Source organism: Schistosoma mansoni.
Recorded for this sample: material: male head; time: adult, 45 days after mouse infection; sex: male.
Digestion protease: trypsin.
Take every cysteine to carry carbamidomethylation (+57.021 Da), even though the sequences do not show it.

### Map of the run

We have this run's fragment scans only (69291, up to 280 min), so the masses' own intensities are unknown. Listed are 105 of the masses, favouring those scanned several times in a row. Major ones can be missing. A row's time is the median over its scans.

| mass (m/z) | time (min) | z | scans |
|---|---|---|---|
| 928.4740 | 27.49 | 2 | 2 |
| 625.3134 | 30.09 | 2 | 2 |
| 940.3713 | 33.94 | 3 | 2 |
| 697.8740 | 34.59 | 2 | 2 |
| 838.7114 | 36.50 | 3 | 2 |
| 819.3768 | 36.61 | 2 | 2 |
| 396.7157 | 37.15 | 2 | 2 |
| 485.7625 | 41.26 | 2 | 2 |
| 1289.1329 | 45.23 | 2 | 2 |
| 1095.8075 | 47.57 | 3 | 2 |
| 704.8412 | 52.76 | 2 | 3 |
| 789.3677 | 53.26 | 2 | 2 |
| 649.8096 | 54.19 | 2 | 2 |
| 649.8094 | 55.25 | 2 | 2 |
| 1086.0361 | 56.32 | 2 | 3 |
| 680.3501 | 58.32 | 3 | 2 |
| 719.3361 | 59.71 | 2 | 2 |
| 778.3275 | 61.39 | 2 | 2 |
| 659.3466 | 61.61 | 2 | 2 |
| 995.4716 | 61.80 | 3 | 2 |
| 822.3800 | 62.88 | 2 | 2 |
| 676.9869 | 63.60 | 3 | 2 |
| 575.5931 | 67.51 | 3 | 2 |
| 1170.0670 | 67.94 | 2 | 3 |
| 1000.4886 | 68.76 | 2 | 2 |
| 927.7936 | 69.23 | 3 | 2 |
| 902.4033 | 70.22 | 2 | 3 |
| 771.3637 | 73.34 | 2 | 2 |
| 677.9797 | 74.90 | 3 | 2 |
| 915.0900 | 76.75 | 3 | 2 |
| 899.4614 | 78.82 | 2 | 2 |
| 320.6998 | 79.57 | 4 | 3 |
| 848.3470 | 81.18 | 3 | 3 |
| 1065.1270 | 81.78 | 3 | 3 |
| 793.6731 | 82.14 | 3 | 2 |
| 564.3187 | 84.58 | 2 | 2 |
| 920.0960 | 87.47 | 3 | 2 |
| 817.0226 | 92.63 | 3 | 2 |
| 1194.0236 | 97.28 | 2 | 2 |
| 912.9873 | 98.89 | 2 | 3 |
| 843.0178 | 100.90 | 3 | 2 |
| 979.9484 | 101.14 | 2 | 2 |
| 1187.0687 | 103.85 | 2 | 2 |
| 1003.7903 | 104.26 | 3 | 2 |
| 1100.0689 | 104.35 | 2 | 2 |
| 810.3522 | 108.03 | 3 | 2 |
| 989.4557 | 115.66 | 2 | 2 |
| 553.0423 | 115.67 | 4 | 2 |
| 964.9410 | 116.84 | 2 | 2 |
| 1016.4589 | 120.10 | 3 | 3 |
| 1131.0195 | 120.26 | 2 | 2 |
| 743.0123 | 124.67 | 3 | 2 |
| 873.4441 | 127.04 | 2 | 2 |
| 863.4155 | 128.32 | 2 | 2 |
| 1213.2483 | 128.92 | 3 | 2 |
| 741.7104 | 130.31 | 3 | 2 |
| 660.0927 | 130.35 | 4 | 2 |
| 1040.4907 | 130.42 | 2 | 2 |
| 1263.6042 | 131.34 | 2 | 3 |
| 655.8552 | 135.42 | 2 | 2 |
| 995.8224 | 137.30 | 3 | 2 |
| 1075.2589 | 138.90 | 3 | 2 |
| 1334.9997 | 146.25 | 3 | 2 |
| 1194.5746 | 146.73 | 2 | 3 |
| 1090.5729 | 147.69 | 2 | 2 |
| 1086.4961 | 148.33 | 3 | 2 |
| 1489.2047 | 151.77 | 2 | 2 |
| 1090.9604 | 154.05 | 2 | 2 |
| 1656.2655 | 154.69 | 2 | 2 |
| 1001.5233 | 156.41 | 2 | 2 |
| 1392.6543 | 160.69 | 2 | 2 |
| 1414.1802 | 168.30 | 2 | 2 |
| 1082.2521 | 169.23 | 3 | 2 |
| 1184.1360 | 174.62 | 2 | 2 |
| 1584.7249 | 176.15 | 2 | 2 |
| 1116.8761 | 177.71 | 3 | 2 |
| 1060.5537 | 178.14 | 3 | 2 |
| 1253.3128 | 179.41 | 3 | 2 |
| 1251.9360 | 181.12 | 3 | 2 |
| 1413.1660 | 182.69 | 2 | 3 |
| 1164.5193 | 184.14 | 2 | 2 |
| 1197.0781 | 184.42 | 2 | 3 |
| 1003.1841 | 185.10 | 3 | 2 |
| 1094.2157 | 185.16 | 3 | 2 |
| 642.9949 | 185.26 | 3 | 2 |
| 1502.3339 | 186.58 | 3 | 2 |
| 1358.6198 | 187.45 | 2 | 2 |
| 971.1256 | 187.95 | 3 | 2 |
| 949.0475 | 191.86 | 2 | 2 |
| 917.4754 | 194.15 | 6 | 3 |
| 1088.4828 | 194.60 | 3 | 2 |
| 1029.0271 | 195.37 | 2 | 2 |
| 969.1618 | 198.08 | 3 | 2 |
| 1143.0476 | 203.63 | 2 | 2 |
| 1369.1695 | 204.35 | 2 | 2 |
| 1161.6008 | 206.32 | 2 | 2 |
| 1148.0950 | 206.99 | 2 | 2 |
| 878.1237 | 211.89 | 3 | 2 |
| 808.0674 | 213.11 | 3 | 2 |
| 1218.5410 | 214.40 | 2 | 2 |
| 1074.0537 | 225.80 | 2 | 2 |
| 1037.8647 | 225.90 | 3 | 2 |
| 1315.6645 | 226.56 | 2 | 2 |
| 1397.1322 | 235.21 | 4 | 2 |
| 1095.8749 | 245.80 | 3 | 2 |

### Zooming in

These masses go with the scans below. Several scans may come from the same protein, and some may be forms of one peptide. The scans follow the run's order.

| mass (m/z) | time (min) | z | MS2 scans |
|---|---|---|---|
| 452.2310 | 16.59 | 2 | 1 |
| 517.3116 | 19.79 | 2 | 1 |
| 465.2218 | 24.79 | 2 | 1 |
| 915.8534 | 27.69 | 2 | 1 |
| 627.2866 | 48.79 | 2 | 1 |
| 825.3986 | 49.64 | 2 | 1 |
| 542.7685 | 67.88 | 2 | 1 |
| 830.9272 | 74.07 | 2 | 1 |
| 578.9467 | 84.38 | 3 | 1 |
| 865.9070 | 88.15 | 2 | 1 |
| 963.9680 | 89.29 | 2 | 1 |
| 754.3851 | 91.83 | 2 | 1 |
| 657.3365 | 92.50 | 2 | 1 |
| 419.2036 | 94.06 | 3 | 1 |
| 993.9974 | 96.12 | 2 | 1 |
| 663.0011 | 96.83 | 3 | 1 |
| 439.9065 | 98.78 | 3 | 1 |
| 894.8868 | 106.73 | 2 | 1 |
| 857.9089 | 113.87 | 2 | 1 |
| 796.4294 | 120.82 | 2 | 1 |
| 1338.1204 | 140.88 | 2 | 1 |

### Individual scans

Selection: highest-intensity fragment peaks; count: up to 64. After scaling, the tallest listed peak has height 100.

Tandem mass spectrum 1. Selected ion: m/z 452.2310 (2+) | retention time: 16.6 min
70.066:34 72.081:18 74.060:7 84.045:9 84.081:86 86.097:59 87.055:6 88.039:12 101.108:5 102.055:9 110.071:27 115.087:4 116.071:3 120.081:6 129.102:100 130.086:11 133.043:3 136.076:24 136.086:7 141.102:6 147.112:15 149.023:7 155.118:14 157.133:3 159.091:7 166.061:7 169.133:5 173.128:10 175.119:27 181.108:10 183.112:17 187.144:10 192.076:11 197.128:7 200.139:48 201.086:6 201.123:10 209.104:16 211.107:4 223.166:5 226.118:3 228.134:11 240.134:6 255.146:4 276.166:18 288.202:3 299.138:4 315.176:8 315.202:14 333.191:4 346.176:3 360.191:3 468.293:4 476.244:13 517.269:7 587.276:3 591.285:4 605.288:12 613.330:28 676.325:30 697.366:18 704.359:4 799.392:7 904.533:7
What each peak is: immonium L/I at 86.097, a2 at 200.139, y6 at 676.325, y1 at 175.119, y2 at 276.166, y4 at 476.244, y5 at 605.288, b2 at 228.134, immonium E-H2O at 84.045, immonium E at 102.055, immonium T at 74.060, a1 at 87.055, b2-NH3 at 211.107, y5-H2O at 587.276
Putative peptide: NLAEAETR (0.99)

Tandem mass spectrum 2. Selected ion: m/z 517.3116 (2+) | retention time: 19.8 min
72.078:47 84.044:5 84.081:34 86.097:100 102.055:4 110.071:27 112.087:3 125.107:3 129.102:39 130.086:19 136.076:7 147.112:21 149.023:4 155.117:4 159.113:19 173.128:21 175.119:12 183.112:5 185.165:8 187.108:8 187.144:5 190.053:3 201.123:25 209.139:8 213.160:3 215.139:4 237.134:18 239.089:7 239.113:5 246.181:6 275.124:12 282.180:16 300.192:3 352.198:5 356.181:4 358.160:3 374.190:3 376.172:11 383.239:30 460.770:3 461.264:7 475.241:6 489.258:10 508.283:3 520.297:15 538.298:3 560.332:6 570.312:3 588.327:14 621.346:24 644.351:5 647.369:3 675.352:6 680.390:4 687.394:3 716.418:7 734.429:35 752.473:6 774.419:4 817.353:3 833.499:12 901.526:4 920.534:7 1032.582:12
What each peak is: immonium L/I at 86.097, y1-H2O at 129.102, y6 at 734.429, immonium K-NH3 at 84.081, y3 at 383.239, immonium H at 110.071, b2 at 201.123, y5 at 621.346, y1 at 147.112, a2 at 173.128, y1-NH3 at 130.086, int. SV-CO at 159.113, int. HV at 237.134, b3-H2O at 282.180, y4 at 520.297, int. HH at 275.124, y7 at 833.499, int. THH at 376.172, int. LTHH at 489.258, int. HV-CO at 209.139, int. VL-CO at 185.165, int. SV at 187.108, y8 at 920.534, y6-H2O at 716.418, y2 at 246.181, int. THHV at 475.241, b2-H2O at 183.112, int. LTH at 352.198, int. TH at 239.113, int. LT-CO at 187.144, int. LT at 215.139, int. THH-H2O at 358.160, y8^2 at 460.770, b3 at 300.192, int. VL at 213.160
Putative peptide: LSVLTHHVK (0.99)

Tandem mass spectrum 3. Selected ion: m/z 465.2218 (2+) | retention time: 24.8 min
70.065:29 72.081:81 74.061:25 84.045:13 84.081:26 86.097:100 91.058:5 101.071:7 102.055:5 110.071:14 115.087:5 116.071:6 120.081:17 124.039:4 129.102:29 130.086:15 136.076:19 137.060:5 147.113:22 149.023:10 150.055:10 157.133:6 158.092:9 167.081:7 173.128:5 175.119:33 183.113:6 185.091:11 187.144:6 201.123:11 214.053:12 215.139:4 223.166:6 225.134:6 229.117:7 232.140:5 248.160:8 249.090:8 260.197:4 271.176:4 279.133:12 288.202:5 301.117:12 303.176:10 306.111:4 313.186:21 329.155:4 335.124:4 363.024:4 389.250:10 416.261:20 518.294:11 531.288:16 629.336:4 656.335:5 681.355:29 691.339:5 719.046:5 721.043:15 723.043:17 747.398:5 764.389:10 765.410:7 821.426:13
What each peak is: immonium L/I at 86.097, y1 at 175.119, y5 at 681.355, a1 at 74.061, immonium Y at 136.076, immonium E-H2O at 84.045, y4 at 518.294, b2-CH4SO at 185.091, y3 at 389.250, y6-CH4SO at 764.389, y1-NH3 at 158.092, b2 at 249.090, immonium E at 102.055, y2 at 288.202, y2-NH3 at 271.176
Putative peptide: TM[+15.9949]YETLR (0.99)

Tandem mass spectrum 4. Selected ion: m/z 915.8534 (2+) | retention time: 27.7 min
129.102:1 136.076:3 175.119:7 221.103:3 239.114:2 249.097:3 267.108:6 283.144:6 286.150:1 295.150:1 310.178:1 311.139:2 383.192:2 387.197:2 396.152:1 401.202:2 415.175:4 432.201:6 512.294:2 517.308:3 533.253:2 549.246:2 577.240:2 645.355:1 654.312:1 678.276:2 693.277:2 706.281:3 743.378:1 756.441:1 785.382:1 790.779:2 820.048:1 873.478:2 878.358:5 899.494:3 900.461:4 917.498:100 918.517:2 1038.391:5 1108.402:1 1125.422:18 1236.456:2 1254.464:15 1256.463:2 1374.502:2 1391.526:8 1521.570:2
What each peak is: y9 at 1125.422, y10 at 1254.464, y11 at 1391.526, y1 at 175.119, y3 at 432.201, a2 at 283.144, y7 at 878.358, y8 at 1038.391, y3-NH3 at 415.175, immonium Y at 136.076, b5 at 706.281, b4 at 577.240, y10-H2O at 1236.456, a4 at 549.246, b2 at 311.139, y5 at 693.277, y4 at 533.253, y11-NH3 at 1374.502, int. EHE at 396.152, y9-NH3 at 1108.402
Putative peptide: FYEHESCGQCTPCR (0.99)

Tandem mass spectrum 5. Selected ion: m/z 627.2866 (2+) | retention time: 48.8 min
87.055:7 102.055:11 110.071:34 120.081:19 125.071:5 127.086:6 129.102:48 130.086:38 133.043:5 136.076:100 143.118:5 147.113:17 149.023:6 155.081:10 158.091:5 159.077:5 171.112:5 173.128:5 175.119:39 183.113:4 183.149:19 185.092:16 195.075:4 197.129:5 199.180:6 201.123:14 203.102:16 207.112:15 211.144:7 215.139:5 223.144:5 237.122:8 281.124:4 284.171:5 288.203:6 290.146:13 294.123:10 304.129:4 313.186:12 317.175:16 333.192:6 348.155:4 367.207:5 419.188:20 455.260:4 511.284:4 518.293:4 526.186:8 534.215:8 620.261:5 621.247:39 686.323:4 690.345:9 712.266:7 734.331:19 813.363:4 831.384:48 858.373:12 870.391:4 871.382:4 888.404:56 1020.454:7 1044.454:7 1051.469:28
What each peak is: immonium Y at 136.076, y8 at 888.404, y7 at 831.384, y1 at 175.119, y5 at 621.247, y9 at 1051.469, y3 at 419.188, y6 at 734.331, int. PL-CO at 183.149, b2 at 203.102, b2-H2O at 185.092, int. LS at 201.123, y2 at 290.146, immonium E at 102.055, int. GP at 155.081, y4 at 534.215, int. PL at 211.144, int. GP-CO at 127.086, y1-NH3 at 158.091, int. LS-CO at 173.128, b3-H2O at 348.155, y8-NH3 at 871.382, y8-H2O at 870.391, int. LS-H2O at 183.113
Putative peptide: TTYGPLSDEDR (0.99)

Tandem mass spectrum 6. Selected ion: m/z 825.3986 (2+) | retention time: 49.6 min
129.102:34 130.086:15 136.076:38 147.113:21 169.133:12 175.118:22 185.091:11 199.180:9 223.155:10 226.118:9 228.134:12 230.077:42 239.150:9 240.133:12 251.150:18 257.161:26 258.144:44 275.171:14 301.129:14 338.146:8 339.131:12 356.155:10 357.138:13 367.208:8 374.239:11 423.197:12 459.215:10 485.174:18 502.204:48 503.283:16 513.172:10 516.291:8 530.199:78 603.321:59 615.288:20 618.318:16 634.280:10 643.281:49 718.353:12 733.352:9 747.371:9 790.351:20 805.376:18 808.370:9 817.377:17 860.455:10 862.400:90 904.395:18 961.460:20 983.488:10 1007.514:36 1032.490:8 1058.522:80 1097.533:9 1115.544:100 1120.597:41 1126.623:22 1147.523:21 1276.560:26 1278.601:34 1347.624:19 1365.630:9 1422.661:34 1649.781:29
What each peak is: b4 at 530.199, b5 at 643.281, a4 at 502.204, y2-NH3 at 258.144, b2 at 230.077, y9 at 1120.597, immonium Y at 136.076, y8 at 1007.514, y1-H2O at 129.102, precursor at 1649.781, b10 at 1276.560, y2-H2O at 257.161, y1 at 147.113, b9 at 1147.523, b6 at 790.351, a5 at 615.288, b7 at 904.395, y4 at 503.283, y1-NH3 at 130.086, y2 at 275.171, y3 at 374.239, b4-NH3 at 513.172, b8 at 1032.490
Putative peptide: DNYHLFNKDEVQK (0.99)
Apparently also in the isolation window: QTGSYGPVGSDSGGNLR (2+, m/z 826.39): y1 at 175.118, y5 at 516.291, y6 at 603.321, y8 at 805.376, y9 at 862.400, y11 at 1058.522, y12 at 1115.544, y13 at 1278.601, y15 at 1422.661

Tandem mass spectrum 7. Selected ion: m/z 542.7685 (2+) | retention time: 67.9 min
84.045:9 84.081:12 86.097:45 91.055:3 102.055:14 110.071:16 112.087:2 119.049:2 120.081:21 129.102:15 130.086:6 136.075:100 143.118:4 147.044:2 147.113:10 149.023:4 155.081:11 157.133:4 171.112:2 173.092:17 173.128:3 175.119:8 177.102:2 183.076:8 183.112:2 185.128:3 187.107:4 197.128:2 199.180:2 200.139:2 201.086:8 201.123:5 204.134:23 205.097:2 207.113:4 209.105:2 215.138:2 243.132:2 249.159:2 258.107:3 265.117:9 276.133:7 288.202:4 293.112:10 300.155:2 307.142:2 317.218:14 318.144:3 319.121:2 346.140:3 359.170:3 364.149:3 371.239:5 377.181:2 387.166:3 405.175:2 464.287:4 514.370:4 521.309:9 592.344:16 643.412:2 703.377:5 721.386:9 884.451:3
What each peak is: immonium Y at 136.075, immonium L/I at 86.097, y2 at 204.134, immonium F at 120.081, a2 at 173.092, y6 at 592.344, y1-H2O at 129.102, a1 at 102.055, y3 at 317.218, immonium K-NH3 at 84.081, int. YE at 293.112, y1 at 147.113, immonium E-H2O at 84.045, int. YE-CO at 265.117, y7 at 721.386, y5 at 521.309, b2 at 201.086, b2-H2O at 183.076, int. AGF at 276.133, y1-NH3 at 130.086, y7-H2O at 703.377, y2-NH3 at 187.107, int. LG-CO at 143.118, y4 at 464.287, y8 at 884.451, int. EAG at 258.107, b3 at 364.149, b3-H2O at 346.140, int. GF-CO at 177.102, int. LG at 171.112, int. EAGF at 405.175, int. GF at 205.097
Putative peptide: EAYEAGFLGK (0.99)

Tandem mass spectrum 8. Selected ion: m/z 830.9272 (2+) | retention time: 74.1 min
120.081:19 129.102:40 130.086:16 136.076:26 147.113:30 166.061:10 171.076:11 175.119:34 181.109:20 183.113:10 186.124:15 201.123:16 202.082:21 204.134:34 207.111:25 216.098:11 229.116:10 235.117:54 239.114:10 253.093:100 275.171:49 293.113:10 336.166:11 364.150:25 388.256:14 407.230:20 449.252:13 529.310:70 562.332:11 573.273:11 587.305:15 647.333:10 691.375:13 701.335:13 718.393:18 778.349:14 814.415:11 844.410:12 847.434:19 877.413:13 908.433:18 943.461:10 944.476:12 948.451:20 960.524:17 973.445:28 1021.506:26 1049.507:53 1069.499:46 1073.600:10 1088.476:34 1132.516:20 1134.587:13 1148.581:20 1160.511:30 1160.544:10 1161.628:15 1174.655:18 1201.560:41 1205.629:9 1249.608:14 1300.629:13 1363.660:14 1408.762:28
What each peak is: b2 at 253.093, y3 at 275.171, y1-H2O at 129.102, y2 at 204.134, y1 at 147.113, b10 at 1160.511, y13 at 1408.762, a10 at 1132.516, y8 at 847.434, y7 at 718.393, y11 at 1174.655, y9 at 960.524, y1-NH3 at 130.086, y2-H2O at 186.124, y4 at 388.256, int. PHTL at 449.252, int. PHTLIE at 691.375, b6 at 701.335, int. PHT at 336.166, int. PHTLI at 562.332, b7 at 814.415, y10 at 1073.600, b8 at 943.461
Putative peptide: HDPHTLIEGCLIAGK (0.99)

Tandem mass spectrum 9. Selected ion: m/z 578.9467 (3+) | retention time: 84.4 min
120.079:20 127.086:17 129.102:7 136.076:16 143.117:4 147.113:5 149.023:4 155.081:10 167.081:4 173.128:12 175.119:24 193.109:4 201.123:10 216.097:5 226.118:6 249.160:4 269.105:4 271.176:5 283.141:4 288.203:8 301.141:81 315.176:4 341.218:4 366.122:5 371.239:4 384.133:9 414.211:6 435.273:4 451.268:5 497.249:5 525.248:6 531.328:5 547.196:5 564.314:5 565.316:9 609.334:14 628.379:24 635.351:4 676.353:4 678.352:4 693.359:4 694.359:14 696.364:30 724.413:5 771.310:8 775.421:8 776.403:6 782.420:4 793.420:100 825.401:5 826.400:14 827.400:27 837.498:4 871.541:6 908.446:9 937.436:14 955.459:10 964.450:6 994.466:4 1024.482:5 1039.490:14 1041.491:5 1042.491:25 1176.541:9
What each peak is: y7 at 793.420, y6 at 696.364, y1 at 175.119, a2 at 127.086, immonium Y at 136.076, y5 at 609.334, y9 at 1039.490, b2 at 155.081, y10 at 1176.541, int. HMD at 384.133, y8 at 908.446, y2 at 288.203, y7-H2O at 775.421, y7-NH3 at 776.403, int. PQ at 226.118, int. LYH at 414.211, int. YHMD at 547.196, y2-NH3 at 271.176, y3 at 451.268, b3 at 283.141, int. HM at 269.105, y6-H2O at 678.352
Putative peptide: GPQLYHMDPSGTYIR (0.99)

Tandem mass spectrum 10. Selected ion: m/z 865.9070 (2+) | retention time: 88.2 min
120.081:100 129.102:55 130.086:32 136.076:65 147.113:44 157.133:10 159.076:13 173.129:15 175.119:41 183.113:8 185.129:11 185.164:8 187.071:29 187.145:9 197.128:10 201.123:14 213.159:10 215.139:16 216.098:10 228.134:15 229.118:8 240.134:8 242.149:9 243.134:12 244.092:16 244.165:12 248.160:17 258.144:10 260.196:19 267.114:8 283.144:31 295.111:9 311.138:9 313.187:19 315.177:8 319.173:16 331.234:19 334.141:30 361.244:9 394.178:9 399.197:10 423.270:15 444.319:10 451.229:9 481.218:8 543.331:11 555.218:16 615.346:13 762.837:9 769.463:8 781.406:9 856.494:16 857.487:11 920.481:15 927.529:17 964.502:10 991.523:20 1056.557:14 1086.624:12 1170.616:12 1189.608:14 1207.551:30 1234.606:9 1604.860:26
What each peak is: immonium F at 120.081, immonium Y at 136.076, y1-H2O at 129.102, y1 at 147.113, y1-NH3 at 130.086, b3 at 334.141, b2 at 187.071, y9 at 991.523, y2 at 260.196, int. QLA at 313.187, y3 at 331.234, y9-CH4SO at 927.529, y8-CH4SO at 856.494, y8 at 920.481, a2 at 159.076, y11-CH4SO at 1170.616, y4 at 444.319, y11 at 1234.606
Putative peptide: GEFYNEASNM[+15.9949]QLAIK (0.99)

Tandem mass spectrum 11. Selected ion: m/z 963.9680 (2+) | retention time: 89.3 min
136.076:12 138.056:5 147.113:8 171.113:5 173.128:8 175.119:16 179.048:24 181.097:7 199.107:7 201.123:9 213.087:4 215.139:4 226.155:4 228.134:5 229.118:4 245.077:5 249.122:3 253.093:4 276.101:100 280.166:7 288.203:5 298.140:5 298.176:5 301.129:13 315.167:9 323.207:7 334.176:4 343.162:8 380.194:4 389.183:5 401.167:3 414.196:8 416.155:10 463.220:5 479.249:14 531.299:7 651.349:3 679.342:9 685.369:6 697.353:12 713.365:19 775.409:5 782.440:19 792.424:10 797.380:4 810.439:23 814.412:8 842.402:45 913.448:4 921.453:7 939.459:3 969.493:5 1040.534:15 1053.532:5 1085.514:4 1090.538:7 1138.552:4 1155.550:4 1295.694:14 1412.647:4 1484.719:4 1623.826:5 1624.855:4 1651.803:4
What each peak is: y2 at 276.101, b7 at 842.402, y1 at 179.048, b6 at 713.365, immonium Y at 136.076, a7 at 814.412, int. SIP-H2O at 280.166, int. PPK at 323.207, b8-H2O at 921.453, a6 at 685.369, b4 at 463.220, int. SIP at 298.176, a15 at 1623.826, y3 at 389.183, int. ELH at 380.194, b15 at 1651.803, y14^2 at 797.380, y10 at 1085.514, b3 at 334.176, b8 at 939.459
Putative peptide: YGIELHEPPKAESSIPC (0.99)

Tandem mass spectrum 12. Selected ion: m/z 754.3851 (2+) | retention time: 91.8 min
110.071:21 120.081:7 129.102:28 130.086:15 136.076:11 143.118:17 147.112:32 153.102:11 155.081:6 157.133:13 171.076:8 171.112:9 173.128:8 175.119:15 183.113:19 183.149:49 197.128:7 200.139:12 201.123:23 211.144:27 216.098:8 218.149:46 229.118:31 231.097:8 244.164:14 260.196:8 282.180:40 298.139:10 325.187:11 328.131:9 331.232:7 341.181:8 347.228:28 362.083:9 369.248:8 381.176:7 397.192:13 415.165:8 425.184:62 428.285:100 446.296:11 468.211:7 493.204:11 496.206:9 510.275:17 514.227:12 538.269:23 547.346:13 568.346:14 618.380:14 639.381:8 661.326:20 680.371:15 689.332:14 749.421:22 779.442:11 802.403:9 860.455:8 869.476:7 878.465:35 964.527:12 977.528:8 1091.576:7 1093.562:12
What each peak is: y4-H2O at 428.285, y8 at 878.465, y1 at 147.112, b2 at 229.118, y3 at 347.228, y1-H2O at 129.102, a2 at 201.123, y7 at 749.421, y1-NH3 at 130.086, y13-NH3^2 at 689.332, y6 at 618.380, y5 at 547.346, y4 at 446.296, b3-H2O at 298.139, y2 at 260.196, y9 at 977.528, y8-H2O at 860.455, y10 at 1091.576
Putative peptide: LDSTNVEMATVSIK (0.99)

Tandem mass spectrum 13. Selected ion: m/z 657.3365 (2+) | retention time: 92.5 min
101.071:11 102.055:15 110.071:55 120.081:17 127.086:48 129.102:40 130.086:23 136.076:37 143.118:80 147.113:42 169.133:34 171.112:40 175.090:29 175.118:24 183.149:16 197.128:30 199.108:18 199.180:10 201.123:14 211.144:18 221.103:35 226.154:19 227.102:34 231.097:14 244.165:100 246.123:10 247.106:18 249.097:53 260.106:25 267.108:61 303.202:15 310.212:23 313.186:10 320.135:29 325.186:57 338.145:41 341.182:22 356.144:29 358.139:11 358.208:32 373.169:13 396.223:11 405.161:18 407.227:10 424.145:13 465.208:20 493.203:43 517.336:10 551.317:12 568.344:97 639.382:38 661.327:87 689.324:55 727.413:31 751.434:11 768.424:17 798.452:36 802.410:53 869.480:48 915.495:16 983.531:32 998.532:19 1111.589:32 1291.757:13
What each peak is: y7 at 869.480, immonium Y at 136.076, y6 at 798.452, y10 at 1111.589, y8 at 983.531, y5 at 727.413, a2 at 175.090, b3 at 260.106, y1 at 175.118
Putative peptide: AMGANAAYIYIR (0.90)

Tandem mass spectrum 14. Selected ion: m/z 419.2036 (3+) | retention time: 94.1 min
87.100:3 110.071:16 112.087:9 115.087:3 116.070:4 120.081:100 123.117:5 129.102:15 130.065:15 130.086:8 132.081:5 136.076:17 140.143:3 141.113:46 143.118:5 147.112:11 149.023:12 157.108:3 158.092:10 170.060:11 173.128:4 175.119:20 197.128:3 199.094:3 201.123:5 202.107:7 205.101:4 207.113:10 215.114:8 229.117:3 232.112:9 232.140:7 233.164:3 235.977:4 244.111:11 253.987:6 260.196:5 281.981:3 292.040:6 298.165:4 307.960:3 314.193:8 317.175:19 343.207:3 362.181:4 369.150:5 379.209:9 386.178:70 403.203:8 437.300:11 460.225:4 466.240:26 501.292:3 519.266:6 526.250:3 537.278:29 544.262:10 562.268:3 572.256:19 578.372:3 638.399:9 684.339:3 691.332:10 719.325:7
What each peak is: immonium F at 120.081, b4 at 386.178, y5 at 537.278, y4 at 466.240, y1 at 175.119, b5 at 572.256, a5 at 544.262, a6 at 691.332, y1-NH3 at 158.092, y3 at 379.209, immonium R-NH3 at 112.087, y2-NH3 at 215.114, b6 at 719.325, y2 at 232.140, y5-H2O at 519.266, b4-NH3 at 369.150, y3-NH3 at 362.181, y6 at 684.339, y1-H2O at 157.108
Putative peptide: RGGDWFASFGR (0.99)

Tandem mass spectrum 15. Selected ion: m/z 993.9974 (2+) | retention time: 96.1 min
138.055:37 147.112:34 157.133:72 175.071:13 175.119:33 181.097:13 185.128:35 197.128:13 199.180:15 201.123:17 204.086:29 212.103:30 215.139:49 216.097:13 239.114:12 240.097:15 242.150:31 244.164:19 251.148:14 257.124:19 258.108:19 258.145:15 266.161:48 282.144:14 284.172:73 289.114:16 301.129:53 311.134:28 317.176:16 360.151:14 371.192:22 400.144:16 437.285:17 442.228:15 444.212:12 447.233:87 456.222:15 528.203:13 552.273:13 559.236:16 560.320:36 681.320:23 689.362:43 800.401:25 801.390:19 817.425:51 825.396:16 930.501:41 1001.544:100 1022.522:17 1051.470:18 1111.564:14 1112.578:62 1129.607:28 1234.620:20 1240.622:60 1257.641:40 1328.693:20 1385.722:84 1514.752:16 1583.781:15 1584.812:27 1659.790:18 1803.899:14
What each peak is: y8 at 1001.544, y3 at 447.233, y12 at 1385.722, y2 at 284.172, a2 at 157.133, y9-NH3 at 1112.578, y10-NH3 at 1240.622, int. YH at 301.129, y6 at 817.425, y2-H2O at 266.161, y5 at 689.362, y7 at 930.501, y10 at 1257.641, y4 at 560.320, b2 at 185.128, y1 at 147.112, b3 at 242.150, y9 at 1129.607, y6-NH3 at 800.401, int. LQE at 371.192, y11 at 1328.693, int. QQ at 257.124, int. QE at 258.108, y14^2 at 801.390, y13 at 1514.752, int. GSGS at 289.114, int. QE-H2O at 240.097, y14-H2O at 1583.781, int. ALQE at 442.228, int. IGS at 258.145
Putative peptide: AIGSGSEGAQQALQEIYHK (0.99)

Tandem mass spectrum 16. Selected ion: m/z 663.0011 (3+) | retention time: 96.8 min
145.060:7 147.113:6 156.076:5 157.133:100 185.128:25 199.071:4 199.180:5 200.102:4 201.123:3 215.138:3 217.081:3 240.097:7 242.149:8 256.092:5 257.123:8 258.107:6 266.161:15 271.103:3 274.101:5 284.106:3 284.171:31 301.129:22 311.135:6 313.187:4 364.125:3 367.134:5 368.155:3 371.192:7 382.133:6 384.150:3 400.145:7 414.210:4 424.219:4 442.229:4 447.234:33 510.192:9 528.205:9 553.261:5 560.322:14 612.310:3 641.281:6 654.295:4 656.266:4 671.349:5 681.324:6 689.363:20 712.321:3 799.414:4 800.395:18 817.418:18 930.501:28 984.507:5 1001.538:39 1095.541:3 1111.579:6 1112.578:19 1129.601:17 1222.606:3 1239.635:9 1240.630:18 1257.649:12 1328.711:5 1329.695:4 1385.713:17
Same neutral mass as scan 15, in a different charge state. Recurring here: scan 15's y4, y5, y6, y7, y8, y9, y10 and y12.
What each peak is: a2 at 157.133, y8 at 1001.538, y3 at 447.234, y2 at 284.171, y7 at 930.501, b2 at 185.128, int. YH at 301.129, y5 at 689.363, y9-NH3 at 1112.578, y10-NH3 at 1240.630, y6 at 817.418, y6-NH3 at 800.395, y9 at 1129.601, y12 at 1385.713, y2-H2O at 266.161, y4 at 560.322, y10 at 1257.649, y10-H2O at 1239.635, b3 at 242.149, int. QQ at 257.123, int. QE-H2O at 240.097, int. LQE at 371.192, int. GS at 145.060, y9-H2O at 1111.579, int. QE at 258.107, y1 at 147.113, int. GSE-H2O at 256.092, y5-H2O at 671.349, int. GSE at 274.101, y8-NH3 at 984.507, int. AQ at 200.102, int. QAL at 313.187, y6-H2O at 799.414, int. SE-H2O at 199.071, int. IYH at 414.210, int. ALQE at 442.229, int. SE at 217.081, b9-H2O at 712.321
Putative peptide: AIGSGSEGAQQALQEIYHK (0.99)

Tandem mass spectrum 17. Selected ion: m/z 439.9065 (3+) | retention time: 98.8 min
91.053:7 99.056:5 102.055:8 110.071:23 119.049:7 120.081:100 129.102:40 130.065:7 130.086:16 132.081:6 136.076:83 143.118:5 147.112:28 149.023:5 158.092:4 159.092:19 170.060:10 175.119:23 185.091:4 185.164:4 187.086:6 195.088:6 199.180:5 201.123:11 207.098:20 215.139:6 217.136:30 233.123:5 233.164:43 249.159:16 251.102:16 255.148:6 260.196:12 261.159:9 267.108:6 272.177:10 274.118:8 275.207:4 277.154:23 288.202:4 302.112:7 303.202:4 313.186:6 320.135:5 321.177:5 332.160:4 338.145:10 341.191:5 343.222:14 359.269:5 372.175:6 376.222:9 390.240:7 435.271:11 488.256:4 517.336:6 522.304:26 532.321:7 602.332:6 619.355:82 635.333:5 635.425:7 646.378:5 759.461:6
What each peak is: y1-H2O at 129.102, y1 at 147.112, immonium W at 159.092, y1-NH3 at 130.086, immonium E at 102.055, y4 at 517.336, y6 at 759.461, y5 at 646.378, y2 at 275.207
Putative peptide: GSDWIIEEIKK (0.90)

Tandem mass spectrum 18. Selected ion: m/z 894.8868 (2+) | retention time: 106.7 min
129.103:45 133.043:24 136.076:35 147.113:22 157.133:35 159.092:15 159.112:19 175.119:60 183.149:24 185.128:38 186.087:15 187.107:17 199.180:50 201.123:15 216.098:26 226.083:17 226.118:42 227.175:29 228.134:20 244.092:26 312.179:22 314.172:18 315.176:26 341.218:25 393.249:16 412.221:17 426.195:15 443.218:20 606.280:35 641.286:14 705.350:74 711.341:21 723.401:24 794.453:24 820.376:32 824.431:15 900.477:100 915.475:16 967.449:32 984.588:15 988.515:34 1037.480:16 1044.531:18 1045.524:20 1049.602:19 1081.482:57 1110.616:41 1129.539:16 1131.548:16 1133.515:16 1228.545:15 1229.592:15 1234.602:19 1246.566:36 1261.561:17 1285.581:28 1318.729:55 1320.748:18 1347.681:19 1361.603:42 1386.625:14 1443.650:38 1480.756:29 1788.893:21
What each peak is: y5 at 705.350, y1 at 175.119, y8 at 1081.482, y12 at 1443.650, immonium Y at 136.076, y4 at 606.280, y7 at 967.449, y6 at 820.376, y10 at 1285.581, int. GTG at 216.098, immonium C(cam) at 133.043, y2 at 312.179, y3 at 443.218, b2 at 186.087, y3-NH3 at 426.195, y9 at 1228.545, y11 at 1386.625
Putative peptide: NACGTGFNFDVYMHR (0.99)

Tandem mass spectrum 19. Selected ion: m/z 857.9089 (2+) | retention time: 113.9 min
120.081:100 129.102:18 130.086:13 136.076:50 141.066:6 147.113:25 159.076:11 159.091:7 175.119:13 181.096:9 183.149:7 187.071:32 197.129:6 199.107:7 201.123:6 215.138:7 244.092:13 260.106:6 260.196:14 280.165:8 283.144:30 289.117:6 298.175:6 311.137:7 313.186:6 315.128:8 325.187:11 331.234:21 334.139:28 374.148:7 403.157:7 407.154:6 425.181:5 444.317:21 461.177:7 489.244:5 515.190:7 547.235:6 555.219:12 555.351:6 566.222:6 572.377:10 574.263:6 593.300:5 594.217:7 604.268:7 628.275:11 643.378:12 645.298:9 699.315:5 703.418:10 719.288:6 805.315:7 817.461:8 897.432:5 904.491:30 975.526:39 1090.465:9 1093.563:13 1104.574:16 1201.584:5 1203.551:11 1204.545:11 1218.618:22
Compared with scan 10, this peptide measures about 16.00 Da lighter. Recurring here: that scan's b2, b3, y1, y2, y3 and y4. Moved by the same mass: that scan's y8 to 904.491, y9 to 975.526, y11 to 1218.618.
What each peak is: immonium F at 120.081, immonium Y at 136.076, y9 at 975.526, b2 at 187.071, y8 at 904.491, int. FY-CO at 283.144, b3 at 334.139, y1 at 147.113, y11 at 1218.618, y3 at 331.234, y4 at 444.317, y1-H2O at 129.102, y10 at 1104.574, y2 at 260.196, y1-NH3 at 130.086, int. NE at 244.092, a2 at 159.076, y5 at 572.377, y6 at 703.418, y7 at 817.461, int. NEA at 315.128, b5-NH3 at 594.217, int. SNMQ at 461.177, int. FY at 311.137, int. NMQ at 374.148, int. YNE at 407.154, int. MQ at 260.106, int. QLA at 313.186, y5-NH3 at 555.351, y11-NH3 at 1201.584, int. FYN at 425.181
Putative peptide: GEFYNEASNMQLAIK (0.99)

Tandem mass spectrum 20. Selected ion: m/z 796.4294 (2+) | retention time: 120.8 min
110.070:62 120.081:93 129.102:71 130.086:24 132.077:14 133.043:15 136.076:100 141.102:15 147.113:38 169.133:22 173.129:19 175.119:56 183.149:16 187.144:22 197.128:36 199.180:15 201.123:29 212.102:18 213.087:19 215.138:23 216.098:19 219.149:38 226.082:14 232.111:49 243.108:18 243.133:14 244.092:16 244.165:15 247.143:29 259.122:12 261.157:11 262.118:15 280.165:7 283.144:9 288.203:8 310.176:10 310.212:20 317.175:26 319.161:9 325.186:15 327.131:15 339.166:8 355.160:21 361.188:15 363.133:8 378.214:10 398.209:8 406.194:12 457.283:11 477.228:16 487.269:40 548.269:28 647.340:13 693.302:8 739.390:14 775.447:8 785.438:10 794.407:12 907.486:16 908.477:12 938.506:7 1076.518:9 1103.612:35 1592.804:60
What each peak is: immonium F at 120.081, y1-H2O at 129.102, y1 at 147.113, a2 at 219.149, y11 at 1103.612, b2 at 247.143, y6 at 548.269, y1-NH3 at 130.086, int. PVL at 310.212, y5 at 477.228, y9 at 907.486, int. QPV at 325.186, b3 at 361.188, y7 at 647.340, y4 at 406.194, y8 at 794.407, int. PVLF at 457.283, y3 at 319.161
Putative peptide: VFNQPVLFVAASDGK (0.99)

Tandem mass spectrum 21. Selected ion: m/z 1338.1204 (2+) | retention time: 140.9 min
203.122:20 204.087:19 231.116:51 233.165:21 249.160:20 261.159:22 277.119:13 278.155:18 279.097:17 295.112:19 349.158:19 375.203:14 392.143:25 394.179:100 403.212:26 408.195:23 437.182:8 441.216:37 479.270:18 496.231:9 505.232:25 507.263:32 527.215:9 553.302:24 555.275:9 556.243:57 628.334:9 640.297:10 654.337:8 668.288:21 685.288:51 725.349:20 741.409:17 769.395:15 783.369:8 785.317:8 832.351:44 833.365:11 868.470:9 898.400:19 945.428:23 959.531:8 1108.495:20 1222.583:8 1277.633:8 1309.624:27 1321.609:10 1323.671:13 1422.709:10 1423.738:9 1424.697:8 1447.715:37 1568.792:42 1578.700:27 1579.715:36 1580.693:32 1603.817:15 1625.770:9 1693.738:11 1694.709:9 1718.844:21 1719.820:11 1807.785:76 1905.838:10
What each peak is: y15 at 1807.785, y13 isotope at 1579.715, y13 at 1578.700, y3 at 403.212, b2 at 261.159, a2 at 233.165, b16-NH3^2 at 898.400, a7 at 741.409, b7 at 769.395, b3 at 375.203, y14 at 1693.738, y11 at 1321.609, b8 at 868.470
Putative peptide: LFNISGHVNN[+0.9840]PCTVEEEMSIPMR (0.45); LFNISGHVN[+0.9840]NPCTVEEEMSIPMR (0.20); LFNISGHVNNPCTVEEEMSIPMR with an M+1 precursor (0.10)

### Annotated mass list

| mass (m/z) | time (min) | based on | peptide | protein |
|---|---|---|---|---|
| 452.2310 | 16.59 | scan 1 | NLAEAETR | Tropomyosin-1 (A0A5K4FBW8) |
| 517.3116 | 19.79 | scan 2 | LSVLTHHVK | Tropomyosin-1 (A0A5K4FBW8) |
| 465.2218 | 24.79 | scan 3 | TM[+15.9949]YETLR | Tropomyosin-1 (A0A5K4FBW8) |
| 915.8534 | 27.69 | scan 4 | FYEHESCGQCTPCR | NADH dehydrogenase [ubiquinone] flavoprotein 1, mitochondrial (A0A3Q0KC95) |
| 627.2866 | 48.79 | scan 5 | TTYGPLSDEDR | NADH dehydrogenase [ubiquinone] flavoprotein 1, mitochondrial (A0A3Q0KC95) |
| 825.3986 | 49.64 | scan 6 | DNYHLFNKDEVQK | Proteasome subunit alpha type (A0A3Q0KE53) |
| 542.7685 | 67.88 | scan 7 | EAYEAGFLGK | NADH dehydrogenase [ubiquinone] flavoprotein 1, mitochondrial (A0A3Q0KC95) |
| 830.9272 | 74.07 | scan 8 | HDPHTLIEGCLIAGK | NADH dehydrogenase [ubiquinone] flavoprotein 1, mitochondrial (A0A3Q0KC95) |
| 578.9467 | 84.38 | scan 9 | GPQLYHMDPSGTYIR | Proteasome subunit alpha type (A0A3Q0KE53) |
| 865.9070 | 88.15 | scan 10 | GEFYNEASNM[+15.9949]QLAIK | NADH dehydrogenase [ubiquinone] flavoprotein 1, mitochondrial (A0A3Q0KC95) |
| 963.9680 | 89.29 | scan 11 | YGIELHEPPKAESSIPC | NADH dehydrogenase [ubiquinone] flavoprotein 1, mitochondrial (A0A3Q0KC95) |
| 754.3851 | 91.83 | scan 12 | LDSTNVEMATVSIK | Proteasome subunit alpha type (A0A3Q0KE53) |
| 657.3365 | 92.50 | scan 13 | AMGANAAYIYIR | NADH dehydrogenase [ubiquinone] flavoprotein 1, mitochondrial (A0A3Q0KC95) |
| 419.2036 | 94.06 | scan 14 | RGGDWFASFGR | NADH dehydrogenase [ubiquinone] flavoprotein 1, mitochondrial (A0A3Q0KC95) |
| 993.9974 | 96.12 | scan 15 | AIGSGSEGAQQALQEIYHK | Proteasome subunit alpha type (A0A3Q0KE53) |
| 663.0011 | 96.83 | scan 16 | AIGSGSEGAQQALQEIYHK | Proteasome subunit alpha type (A0A3Q0KE53) |
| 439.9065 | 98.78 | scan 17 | GSDWIIEEIKK | NADH dehydrogenase [ubiquinone] flavoprotein 1, mitochondrial (A0A3Q0KC95) |
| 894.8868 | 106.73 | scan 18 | NACGTGFNFDVYMHR | NADH dehydrogenase [ubiquinone] flavoprotein 1, mitochondrial (A0A3Q0KC95) |
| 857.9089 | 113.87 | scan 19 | GEFYNEASNMQLAIK | NADH dehydrogenase [ubiquinone] flavoprotein 1, mitochondrial (A0A3Q0KC95) |
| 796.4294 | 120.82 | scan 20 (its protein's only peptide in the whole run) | VFNQPVLFVAASDGK | sn-1-specific diacylglycerol lipase ABHD11 (A0A5K4EYM0) (rests on one peptide) |
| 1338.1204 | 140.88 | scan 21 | LFNISGHVNN[+0.9840]PCTVEEEMSIPMR (only a guess) | NADH dehydrogenase [ubiquinone] flavoprotein 1, mitochondrial (A0A3Q0KC95), if the peptide is right |

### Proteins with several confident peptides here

- Scans 1, 2 and 3: 3 peptides of Tropomyosin-1 (A0A5K4FBW8). These scans cover residues 139-146, 189-197 and 229-235 of its 248 residues.
- Scans 4, 5, 7, 8, 10, 11, 13, 14, 17, 18 and 19: 10 peptides of NADH dehydrogenase [ubiquinone] flavoprotein 1, mitochondrial (A0A3Q0KC95). These scans cover residues 36-46, 78-88, 139-205, 263-273, 379-392 and 459-475 of its 475 residues. Scan 21 may belong here too.
- Scans 6, 9, 12, 15 and 16: 4 peptides of Proteasome subunit alpha type (A0A3Q0KE53). These scans cover residues 150-164, 169-187 and 218-244 of its 254 residues.